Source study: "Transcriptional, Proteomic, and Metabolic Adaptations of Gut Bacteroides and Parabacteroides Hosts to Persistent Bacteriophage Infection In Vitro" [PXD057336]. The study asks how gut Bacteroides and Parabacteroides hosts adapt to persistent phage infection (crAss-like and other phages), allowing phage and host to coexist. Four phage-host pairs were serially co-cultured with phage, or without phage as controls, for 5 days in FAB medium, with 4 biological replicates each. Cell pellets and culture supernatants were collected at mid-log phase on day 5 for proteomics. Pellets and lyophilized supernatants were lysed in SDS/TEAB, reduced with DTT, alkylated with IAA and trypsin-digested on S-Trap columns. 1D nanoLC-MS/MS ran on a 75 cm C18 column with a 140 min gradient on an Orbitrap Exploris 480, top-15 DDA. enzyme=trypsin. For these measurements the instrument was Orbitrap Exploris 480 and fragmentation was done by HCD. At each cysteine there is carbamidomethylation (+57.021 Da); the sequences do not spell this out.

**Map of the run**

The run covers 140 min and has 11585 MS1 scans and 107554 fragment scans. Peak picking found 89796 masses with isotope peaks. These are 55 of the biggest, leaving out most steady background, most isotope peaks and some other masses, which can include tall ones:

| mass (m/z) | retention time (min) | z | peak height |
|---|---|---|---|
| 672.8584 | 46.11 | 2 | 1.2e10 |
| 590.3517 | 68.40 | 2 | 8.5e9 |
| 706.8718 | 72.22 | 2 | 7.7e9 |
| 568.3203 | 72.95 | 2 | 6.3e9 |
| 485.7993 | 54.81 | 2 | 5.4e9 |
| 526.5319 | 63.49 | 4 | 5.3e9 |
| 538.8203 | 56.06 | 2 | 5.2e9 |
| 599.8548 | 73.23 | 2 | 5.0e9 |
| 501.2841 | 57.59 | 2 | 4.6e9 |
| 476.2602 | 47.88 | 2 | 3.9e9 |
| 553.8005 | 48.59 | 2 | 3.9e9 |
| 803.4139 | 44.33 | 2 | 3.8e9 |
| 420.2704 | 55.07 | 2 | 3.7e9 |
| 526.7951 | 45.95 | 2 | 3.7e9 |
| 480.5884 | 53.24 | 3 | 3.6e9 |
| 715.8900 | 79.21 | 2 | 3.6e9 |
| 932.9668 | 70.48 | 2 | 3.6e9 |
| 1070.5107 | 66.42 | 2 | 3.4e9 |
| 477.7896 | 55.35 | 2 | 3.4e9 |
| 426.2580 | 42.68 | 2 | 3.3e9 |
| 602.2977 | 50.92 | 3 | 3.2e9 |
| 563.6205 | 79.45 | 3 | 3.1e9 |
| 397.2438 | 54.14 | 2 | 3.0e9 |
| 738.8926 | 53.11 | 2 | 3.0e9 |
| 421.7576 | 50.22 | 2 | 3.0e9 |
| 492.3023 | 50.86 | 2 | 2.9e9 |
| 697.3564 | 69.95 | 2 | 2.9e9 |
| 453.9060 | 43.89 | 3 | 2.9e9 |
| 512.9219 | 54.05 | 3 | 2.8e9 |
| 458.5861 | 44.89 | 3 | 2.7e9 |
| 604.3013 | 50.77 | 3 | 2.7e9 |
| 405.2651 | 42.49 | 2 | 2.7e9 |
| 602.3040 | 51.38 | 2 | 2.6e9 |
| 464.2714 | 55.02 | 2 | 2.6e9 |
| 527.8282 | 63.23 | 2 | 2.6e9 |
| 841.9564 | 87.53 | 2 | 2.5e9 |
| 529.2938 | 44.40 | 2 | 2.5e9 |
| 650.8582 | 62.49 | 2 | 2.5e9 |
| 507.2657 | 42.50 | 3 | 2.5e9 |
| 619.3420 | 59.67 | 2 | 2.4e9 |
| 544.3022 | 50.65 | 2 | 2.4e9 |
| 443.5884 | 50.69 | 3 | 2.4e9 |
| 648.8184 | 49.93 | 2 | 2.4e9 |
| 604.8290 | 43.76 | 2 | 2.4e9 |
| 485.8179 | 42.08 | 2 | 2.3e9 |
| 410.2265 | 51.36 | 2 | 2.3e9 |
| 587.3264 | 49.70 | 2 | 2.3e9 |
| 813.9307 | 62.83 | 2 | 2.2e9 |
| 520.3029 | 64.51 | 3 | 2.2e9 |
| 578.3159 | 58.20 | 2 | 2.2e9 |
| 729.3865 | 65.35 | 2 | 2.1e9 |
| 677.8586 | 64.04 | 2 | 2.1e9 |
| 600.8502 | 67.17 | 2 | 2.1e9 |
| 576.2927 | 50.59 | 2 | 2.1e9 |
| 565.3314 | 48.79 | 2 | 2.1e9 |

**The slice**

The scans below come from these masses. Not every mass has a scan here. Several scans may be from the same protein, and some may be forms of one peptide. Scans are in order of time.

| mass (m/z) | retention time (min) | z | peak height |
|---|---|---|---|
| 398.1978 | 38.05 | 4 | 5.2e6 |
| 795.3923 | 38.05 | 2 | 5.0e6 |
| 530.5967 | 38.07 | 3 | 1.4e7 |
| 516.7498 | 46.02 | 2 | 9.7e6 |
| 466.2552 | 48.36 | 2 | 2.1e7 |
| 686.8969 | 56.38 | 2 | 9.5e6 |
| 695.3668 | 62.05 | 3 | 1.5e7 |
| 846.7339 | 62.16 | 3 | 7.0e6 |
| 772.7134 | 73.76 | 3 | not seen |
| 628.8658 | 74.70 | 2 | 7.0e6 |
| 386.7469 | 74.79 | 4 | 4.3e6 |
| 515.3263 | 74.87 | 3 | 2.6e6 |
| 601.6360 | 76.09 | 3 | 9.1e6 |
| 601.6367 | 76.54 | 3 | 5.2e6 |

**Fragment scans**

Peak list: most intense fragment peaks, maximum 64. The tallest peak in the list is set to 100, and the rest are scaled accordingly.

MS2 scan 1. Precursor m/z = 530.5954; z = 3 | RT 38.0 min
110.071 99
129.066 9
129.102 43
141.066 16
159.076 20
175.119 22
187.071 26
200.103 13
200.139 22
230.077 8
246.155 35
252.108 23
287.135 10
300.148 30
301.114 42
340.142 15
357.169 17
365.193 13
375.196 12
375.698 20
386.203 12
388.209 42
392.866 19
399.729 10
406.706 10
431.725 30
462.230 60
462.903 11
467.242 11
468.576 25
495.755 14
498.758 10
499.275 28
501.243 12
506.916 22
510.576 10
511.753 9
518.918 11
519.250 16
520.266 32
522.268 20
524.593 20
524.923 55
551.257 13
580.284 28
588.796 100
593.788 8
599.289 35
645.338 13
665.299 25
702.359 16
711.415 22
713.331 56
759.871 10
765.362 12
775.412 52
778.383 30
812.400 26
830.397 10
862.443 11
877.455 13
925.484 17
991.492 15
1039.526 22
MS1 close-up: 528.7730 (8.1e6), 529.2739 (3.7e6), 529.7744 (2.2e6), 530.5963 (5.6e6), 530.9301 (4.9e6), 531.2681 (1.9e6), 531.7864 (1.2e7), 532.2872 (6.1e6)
Matches: {"ADNIHNIVNHSEAR": "secure"}
Protein: Long-chain fatty acid--CoA ligase (DWZ32_00905, A0AB37MFP0, Bacteroides intestinalis)
Assigned peaks:
588.796 → y10++
110.071 → imm. H
462.230 → y4
713.331 → y6
524.923 → precursor-NH3+++
301.114 → b3
599.289 → y5
246.155 → y2
520.266 → y9++
778.383 → b7
300.148 → y5++
580.284 → y10-NH3++
812.400 → y7
187.071 → b2
468.576 → y12+++
665.299 → b6
252.108 → internal-HN
175.119 → y1
1039.526 → y9
506.916 → y13+++
524.593 → precursor-H2O+++
159.076 → a2
925.484 → y8
357.169 → y6++
702.359 → y12++
991.492 → b9
365.193 → internal-NIH
551.257 → b5
877.455 → b8
645.338 → y11++
375.196 → y3
759.871 → y13++
406.706 → y7++
511.753 → y9-NH3++
230.077 → internal-DN

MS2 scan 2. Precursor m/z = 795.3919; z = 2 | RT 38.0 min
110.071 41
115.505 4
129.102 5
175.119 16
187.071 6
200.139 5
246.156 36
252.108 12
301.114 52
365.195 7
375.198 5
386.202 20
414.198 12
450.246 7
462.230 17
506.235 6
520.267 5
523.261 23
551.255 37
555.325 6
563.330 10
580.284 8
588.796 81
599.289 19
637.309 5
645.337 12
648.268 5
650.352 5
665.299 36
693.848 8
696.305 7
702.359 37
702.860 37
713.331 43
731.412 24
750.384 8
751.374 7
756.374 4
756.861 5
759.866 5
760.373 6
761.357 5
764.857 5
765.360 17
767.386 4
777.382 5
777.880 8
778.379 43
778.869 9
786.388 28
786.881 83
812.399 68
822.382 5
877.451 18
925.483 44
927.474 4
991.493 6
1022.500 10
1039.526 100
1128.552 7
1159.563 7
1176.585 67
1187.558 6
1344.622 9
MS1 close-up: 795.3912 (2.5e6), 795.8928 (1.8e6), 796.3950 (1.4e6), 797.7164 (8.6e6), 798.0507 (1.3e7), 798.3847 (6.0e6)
The same neutral mass as scan 1, at another charge and at about the same time. The peaks in common include that scan's y7, y8, y9, y9++, y10++, y11++, y12++ and y13++.
Matches: {"ADNIHNIVNHSEAR": "secure"}
Protein: Long-chain fatty acid--CoA ligase (DWZ32_00905, A0AB37MFP0, Bacteroides intestinalis)
Assigned peaks:
1039.526 → y9
786.881 → precursor-NH3++
588.796 → y10++
812.399 → y7
1176.585 → y10
301.114 → b3
925.483 → y8
713.331 → y6
778.379 → b7
110.071 → imm. H
702.860 → y12++ M+1
551.255 → b5
702.359 → y12++
665.299 → b6
246.156 → y2
786.388 → precursor-H2O++
523.261 → a5
386.202 → a4
599.289 → y5
877.451 → b8
462.230 → y4
175.119 → y1
414.198 → b4
252.108 → internal-HN
645.337 → y11++
1022.500 → y9-NH3
1344.622 → b12
580.284 → y10-NH3++
693.848 → y12-NH3++
750.384 → a7
1128.552 → b10
365.195 → internal-NIH
696.305 → y6-NH3
1159.563 → y10-NH3
187.071 → b2
991.493 → b9
760.373 → b7-H2O
520.267 → y9++
759.866 → y13++
761.357 → b7-NH3
375.198 → y3
637.309 → a6
648.268 → b6-NH3

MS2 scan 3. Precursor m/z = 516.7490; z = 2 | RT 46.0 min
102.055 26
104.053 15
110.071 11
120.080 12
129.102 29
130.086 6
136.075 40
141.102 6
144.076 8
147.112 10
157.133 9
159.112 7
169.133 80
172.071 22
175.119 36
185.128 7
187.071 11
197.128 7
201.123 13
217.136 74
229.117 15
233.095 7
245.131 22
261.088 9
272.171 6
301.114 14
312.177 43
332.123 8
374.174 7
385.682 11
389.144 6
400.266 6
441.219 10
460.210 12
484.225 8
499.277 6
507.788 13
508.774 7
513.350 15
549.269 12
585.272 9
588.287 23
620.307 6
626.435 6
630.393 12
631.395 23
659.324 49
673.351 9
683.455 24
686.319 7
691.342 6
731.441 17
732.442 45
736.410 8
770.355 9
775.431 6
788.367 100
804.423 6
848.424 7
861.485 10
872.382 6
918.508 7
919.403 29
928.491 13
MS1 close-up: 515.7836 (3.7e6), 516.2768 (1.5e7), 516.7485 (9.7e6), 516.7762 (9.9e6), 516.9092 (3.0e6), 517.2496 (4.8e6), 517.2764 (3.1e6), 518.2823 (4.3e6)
Matches: {"LMEAFEHR": "secure"}
Protein: Long-chain fatty acid--CoA ligase (DWZ32_00905, A0AB37MFP0, Bacteroides intestinalis)
Assigned peaks:
788.367 → y6
217.136 → a2
659.324 → y5
312.177 → y2
175.119 → y1
919.403 → y7
102.055 → imm. E
588.287 → y4
245.131 → b2
104.053 → imm. M
120.080 → imm. F
460.210 → y7++
385.682 → y6-H2O++
110.071 → imm. H
441.219 → y3
770.355 → y6-H2O
261.088 → internal-ME
233.095 → internal-ME-CO
374.174 → b3
Probably co-isolated: EGYGLLRPK/2 at m/z 516.79, with y1 147.112, b2 187.071, y3 400.266, y4 513.350, y5 626.435, y6 683.455

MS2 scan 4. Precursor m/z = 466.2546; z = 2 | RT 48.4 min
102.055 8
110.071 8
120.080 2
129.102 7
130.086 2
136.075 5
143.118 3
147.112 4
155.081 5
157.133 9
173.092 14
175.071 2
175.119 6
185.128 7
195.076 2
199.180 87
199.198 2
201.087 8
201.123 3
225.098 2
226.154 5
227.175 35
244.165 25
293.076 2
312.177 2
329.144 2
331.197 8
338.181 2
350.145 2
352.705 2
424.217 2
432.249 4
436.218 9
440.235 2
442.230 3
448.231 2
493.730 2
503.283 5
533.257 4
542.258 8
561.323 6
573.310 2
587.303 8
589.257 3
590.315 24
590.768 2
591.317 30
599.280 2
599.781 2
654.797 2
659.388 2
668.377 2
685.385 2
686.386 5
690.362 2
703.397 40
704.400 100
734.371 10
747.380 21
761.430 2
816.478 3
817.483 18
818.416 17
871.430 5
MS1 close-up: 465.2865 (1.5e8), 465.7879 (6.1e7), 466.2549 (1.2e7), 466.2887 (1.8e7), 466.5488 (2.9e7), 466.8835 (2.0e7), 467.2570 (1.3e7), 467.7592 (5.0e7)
Matches: {"IAGEIICR": "probable"}
Protein: Long-chain fatty acid--CoA ligase (DWZ32_00905, A0AB37MFP0, Bacteroides intestinalis)
Assigned peaks:
747.380 → y6
818.416 → y7
157.133 → a2
102.055 → imm. E
185.128 → b2
175.119 → y1
561.323 → y4
448.231 → y3
690.362 → y5
Probably co-isolated: IIISATSPK/2 at m/z 465.29, with y1 147.112, b2 227.175, y2 244.165, y3 331.197, y5 503.283, y6 590.315, y7 703.397, y8 816.478

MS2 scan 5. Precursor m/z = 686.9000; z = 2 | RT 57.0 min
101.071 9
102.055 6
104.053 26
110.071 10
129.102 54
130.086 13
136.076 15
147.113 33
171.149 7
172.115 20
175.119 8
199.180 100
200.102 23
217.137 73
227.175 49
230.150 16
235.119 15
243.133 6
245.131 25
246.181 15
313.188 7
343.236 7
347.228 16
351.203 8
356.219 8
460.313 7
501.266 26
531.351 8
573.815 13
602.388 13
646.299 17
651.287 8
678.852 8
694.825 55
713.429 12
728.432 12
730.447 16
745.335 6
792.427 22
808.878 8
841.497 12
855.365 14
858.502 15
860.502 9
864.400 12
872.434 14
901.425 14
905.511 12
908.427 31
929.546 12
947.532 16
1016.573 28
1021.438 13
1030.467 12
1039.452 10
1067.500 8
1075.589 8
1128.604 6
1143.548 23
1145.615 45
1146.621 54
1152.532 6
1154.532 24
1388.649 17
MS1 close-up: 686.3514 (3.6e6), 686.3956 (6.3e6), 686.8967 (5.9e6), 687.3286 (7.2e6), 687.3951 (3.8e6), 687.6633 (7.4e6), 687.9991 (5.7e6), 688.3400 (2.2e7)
Matches: {"IIAQSFAEIKPR": "probable"}
Protein: Long-chain fatty acid--CoA ligase (DWZ32_00905, A0AB37MFP0, Bacteroides intestinalis)
Assigned peaks:
199.180 → a2
1146.621 → y10
227.175 → b2
947.532 → y8
573.815 → y10++
713.429 → y6
101.071 → imm. Q
860.502 → y7
175.119 → y1
1075.589 → y9
313.188 → internal-IAQ
102.055 → imm. E
1128.604 → y10-H2O
Probably co-isolated: LIESAQQAAITVK/2 at m/z 686.39, with y1 147.113, y2 246.181, y3 347.228, b3 356.219, y4 460.313, y5 531.351, y6 602.388, y7 730.447, y8 858.502, y9 929.546, y10 1016.573, y11 1145.615

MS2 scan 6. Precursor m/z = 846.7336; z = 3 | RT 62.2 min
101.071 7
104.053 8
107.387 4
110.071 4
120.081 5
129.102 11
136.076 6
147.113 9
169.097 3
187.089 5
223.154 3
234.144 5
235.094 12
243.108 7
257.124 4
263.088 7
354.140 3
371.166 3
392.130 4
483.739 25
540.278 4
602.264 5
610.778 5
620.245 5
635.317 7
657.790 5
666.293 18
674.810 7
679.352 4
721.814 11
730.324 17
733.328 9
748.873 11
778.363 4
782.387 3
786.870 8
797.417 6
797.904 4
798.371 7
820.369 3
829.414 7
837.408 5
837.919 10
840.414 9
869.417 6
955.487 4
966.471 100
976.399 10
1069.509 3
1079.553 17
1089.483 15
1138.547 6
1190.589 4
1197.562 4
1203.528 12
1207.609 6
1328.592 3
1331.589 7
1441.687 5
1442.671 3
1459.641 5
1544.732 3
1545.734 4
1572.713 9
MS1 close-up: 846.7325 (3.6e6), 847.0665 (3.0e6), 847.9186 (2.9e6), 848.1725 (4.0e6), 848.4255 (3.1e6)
Matches: {"MMEANRNELNQQLPAYCQISK": "secure"}
Protein: Long-chain fatty acid--CoA ligase (DWZ32_00905, A0AB37MFP0, Bacteroides intestinalis)
Assigned peaks:
966.471 → y8
483.739 → y8++
666.293 → b11++
730.324 → b12++
1079.553 → y9
1089.483 → b9
235.094 → a2
1203.528 → b10
721.814 → b12-NH3++
129.102 → y1-H2O
976.399 → b8
837.919 → y14-NH3++
147.113 → y1
733.328 → internal-PAYCQI
1572.713 → b13
104.053 → imm. M
786.870 → b13++
101.071 → imm. Q
798.371 → y6
635.317 → y5
1331.589 → b11
263.088 → b2
243.108 → internal-NQ
869.417 → y7
1207.609 → y10
1138.547 → y19++
136.076 → imm. Y
837.408 → y14-H2O++
620.245 → internal-PAYCQ
234.144 → y2
602.264 → b10++
1459.641 → b12
257.124 → internal-QQ
392.130 → b3
540.278 → y9++
1190.589 → y10-NH3
1545.734 → a13 M+1
1544.732 → a13
169.097 → internal-PA
371.166 → internal-NQQ

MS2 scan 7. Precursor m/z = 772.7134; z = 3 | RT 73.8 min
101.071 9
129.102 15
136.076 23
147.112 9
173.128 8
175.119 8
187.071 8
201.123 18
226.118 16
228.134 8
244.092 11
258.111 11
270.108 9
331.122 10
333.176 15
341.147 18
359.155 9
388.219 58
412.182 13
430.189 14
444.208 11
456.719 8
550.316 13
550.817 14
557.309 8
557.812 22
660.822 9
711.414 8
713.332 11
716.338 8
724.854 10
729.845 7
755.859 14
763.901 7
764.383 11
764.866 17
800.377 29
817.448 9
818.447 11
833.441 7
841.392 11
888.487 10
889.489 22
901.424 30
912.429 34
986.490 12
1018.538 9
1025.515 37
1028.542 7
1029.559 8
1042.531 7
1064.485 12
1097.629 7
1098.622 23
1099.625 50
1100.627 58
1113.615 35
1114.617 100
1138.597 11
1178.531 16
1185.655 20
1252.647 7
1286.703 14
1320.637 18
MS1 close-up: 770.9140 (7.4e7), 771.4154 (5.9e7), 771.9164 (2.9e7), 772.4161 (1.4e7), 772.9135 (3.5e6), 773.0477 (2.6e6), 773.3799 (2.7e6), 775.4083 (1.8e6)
Matches: {"KDEPEELAIINYTSGTTGYSK": "probable"}
Protein: Long-chain fatty acid--CoA ligase (DWZ32_00905, A0AB37MFP0, Bacteroides intestinalis)
Assigned peaks:
1025.515 → b9
912.429 → b8
901.424 → y9
800.377 → y8
136.076 → imm. Y
1178.531 → y11
226.118 → b2-H2O
129.102 → y1-H2O
1064.485 → y10
1138.597 → b10
841.392 → b7
147.112 → y1
456.719 → b8++
1252.647 → b11

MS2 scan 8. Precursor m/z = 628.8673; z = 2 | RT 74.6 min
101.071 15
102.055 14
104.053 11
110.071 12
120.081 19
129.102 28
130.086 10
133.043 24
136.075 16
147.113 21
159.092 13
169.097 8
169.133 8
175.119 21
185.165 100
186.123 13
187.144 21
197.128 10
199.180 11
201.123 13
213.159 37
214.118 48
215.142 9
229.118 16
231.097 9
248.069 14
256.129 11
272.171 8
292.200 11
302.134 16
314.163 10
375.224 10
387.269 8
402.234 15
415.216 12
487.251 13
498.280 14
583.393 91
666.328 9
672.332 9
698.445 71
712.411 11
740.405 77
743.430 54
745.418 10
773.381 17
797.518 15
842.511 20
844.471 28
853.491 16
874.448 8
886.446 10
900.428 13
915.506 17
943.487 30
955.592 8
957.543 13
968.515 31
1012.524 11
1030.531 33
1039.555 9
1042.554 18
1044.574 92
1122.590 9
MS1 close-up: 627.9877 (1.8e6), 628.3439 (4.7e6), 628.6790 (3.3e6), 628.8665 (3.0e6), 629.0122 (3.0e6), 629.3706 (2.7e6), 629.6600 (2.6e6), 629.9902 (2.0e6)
Matches: {"VISCVPLIVEK": "secure"}
Protein: Long-chain fatty acid--CoA ligase (DWZ32_00905, A0AB37MFP0, Bacteroides intestinalis)
Assigned peaks:
185.165 → a2
1044.574 → y9
698.445 → y6
213.159 → b2
129.102 → y1-H2O
133.043 → imm. C(cam)
147.113 → y1
797.518 → y7
102.055 → imm. E
957.543 → y8
375.224 → y3
130.086 → y1-NH3
Probably co-isolated: RNNIEIIDATCPVVLR/3 at m/z 628.34, with y1 175.119, y3 387.269, b4 498.280, y5 583.393, b6 740.405, y7 844.471, b7 853.491, y8 915.506, b8 968.515, y9 1030.531, b9 1039.555

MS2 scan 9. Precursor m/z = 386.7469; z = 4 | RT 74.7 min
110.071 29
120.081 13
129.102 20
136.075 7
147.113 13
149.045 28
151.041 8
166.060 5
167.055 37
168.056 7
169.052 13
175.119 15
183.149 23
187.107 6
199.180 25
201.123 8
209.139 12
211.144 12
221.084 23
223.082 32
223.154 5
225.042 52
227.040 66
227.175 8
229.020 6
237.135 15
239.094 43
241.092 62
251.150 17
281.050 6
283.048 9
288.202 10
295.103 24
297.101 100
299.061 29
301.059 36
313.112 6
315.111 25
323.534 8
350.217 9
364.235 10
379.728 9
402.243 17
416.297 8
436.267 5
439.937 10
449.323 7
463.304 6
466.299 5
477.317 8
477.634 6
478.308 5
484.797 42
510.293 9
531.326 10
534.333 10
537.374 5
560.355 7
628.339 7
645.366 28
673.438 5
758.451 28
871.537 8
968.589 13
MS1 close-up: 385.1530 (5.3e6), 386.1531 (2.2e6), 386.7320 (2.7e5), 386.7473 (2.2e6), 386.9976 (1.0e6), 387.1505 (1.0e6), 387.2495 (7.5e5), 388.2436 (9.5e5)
Matches: {"LLLHVPIINDKIR": "secure"}
Protein: Long-chain fatty acid--CoA ligase (DWZ32_00905, A0AB37MFP0, Bacteroides intestinalis)
Assigned peaks:
484.797 → y8++
110.071 → imm. H
758.451 → y6
645.366 → y5
199.180 → a2
402.243 → y10+++
175.119 → y1
968.589 → y8
364.235 → internal-LLH
439.937 → y11+++
534.333 → y9++
531.326 → y4
288.202 → y2
350.217 → internal-LHV
379.728 → y6++
871.537 → y7
323.534 → y8+++
416.297 → y3
477.317 → b4
227.175 → b2
628.339 → y5-NH3
449.323 → a4
477.634 → y12+++
463.304 → internal-LLHV
436.267 → y7++
673.438 → b6

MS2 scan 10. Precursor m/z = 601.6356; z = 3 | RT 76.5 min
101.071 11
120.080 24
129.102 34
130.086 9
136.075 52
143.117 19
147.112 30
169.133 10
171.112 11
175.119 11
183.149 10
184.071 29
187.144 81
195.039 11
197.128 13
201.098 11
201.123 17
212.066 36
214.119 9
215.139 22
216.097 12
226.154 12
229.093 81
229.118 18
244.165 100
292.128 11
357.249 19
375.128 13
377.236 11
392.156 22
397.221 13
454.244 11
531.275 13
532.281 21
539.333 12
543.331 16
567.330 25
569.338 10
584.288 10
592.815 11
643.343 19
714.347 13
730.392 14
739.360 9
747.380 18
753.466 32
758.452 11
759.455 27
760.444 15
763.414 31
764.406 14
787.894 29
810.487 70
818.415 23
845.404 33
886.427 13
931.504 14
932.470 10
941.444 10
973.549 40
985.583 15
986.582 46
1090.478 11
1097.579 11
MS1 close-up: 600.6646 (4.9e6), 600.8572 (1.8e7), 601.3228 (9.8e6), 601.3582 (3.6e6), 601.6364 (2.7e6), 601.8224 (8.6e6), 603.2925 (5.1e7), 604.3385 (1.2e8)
Against scan 4, this peptide measures about 871.39 Da heavier. Shared peaks include that scan's y1, y6 and y7.
Matches: {"IDSSDPEKIAGEIICR": "probable"}
Protein: Long-chain fatty acid--CoA ligase (DWZ32_00905, A0AB37MFP0, Bacteroides intestinalis)
Assigned peaks:
845.404 → y15++
787.894 → y14++
818.415 → y7
643.343 → y11++
747.380 → y6
229.118 → b2
201.123 → a2
931.504 → y8
175.119 → y1
Probably co-isolated: NNYGPIWIPK/2 at m/z 601.32, with y1 147.112, b2 229.093, y2 244.165, y3 357.249, b3 392.156, y4 543.331, y6 753.466, y7 810.487, y8 973.549

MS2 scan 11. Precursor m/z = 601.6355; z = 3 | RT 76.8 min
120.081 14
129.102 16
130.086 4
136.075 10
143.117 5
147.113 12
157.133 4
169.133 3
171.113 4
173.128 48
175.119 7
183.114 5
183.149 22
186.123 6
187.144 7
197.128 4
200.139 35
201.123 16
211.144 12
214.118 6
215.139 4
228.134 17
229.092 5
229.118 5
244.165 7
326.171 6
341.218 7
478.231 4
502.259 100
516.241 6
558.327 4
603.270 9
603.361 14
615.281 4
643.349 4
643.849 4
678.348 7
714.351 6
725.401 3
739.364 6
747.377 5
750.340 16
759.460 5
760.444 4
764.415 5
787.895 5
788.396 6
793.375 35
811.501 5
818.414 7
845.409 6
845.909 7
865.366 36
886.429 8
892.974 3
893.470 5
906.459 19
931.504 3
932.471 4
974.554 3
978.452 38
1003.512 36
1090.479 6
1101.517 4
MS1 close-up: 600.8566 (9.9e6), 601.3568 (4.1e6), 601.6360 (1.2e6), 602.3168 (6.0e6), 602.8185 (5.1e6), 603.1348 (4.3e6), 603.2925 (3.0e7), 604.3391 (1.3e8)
The same precursor as scan 10 and at about the same time. The peaks in common include that scan's b2, y1, y6, y7, y8, y11++, y14++ and y15++.
Matches: {"IDSSDPEKIAGEIICR": "probable"}
Protein: Long-chain fatty acid--CoA ligase (DWZ32_00905, A0AB37MFP0, Bacteroides intestinalis)
Assigned peaks:
201.123 → a2
175.119 → y1
845.909 → y15++ M+1
818.414 → y7
845.409 → y15++
788.396 → y14++ M+1
229.118 → b2
787.895 → y14++
747.377 → y6
643.849 → y11++ M+1
643.349 → y11++
931.504 → y8
Probably co-isolated: SLPLDSIMAEK/2 at m/z 602.32, with y1 147.113, y4 478.231, y6 678.348, y7 793.375, y8 906.459, y9 1003.512

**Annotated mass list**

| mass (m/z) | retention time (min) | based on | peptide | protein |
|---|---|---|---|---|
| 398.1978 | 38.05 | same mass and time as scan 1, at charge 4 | ADNIHNIVNHSEAR | Long-chain fatty acid--CoA ligase (A0AB37MFP0) |
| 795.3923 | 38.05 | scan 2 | ADNIHNIVNHSEAR | Long-chain fatty acid--CoA ligase (A0AB37MFP0) |
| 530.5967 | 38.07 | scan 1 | ADNIHNIVNHSEAR | Long-chain fatty acid--CoA ligase (A0AB37MFP0) |
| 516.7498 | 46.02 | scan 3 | LMEAFEHR | Long-chain fatty acid--CoA ligase (A0AB37MFP0) |
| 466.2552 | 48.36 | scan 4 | IAGEIICR | Long-chain fatty acid--CoA ligase (A0AB37MFP0) |
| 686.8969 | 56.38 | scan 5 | IIAQSFAEIKPR | Long-chain fatty acid--CoA ligase (A0AB37MFP0) |
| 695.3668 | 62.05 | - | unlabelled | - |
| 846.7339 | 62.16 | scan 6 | MMEANRNELNQQLPAYCQISK | Long-chain fatty acid--CoA ligase (A0AB37MFP0) |
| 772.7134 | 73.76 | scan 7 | KDEPEELAIINYTSGTTGYSK | Long-chain fatty acid--CoA ligase (A0AB37MFP0) |
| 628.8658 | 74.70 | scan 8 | VISCVPLIVEK | Long-chain fatty acid--CoA ligase (A0AB37MFP0) |
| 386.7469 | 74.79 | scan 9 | LLLHVPIINDKIR | Long-chain fatty acid--CoA ligase (A0AB37MFP0) |
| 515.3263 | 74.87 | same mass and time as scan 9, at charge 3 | LLLHVPIINDKIR | Long-chain fatty acid--CoA ligase (A0AB37MFP0) |
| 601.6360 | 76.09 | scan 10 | IDSSDPEKIAGEIICR | Long-chain fatty acid--CoA ligase (A0AB37MFP0) |
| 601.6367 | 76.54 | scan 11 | IDSSDPEKIAGEIICR | Long-chain fatty acid--CoA ligase (A0AB37MFP0) |

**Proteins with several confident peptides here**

- Scans 1, 2, 3, 4, 5, 6, 7, 8, 9, 10 and 11: 9 peptides of Long-chain fatty acid--CoA ligase (DWZ32_00905, A0AB37MFP0, Bacteroides intestinalis). These scans cover residues 92-105, 144-151, 172-192, 257-279, 296-308, 385-400 and 508-528 of its 554 residues.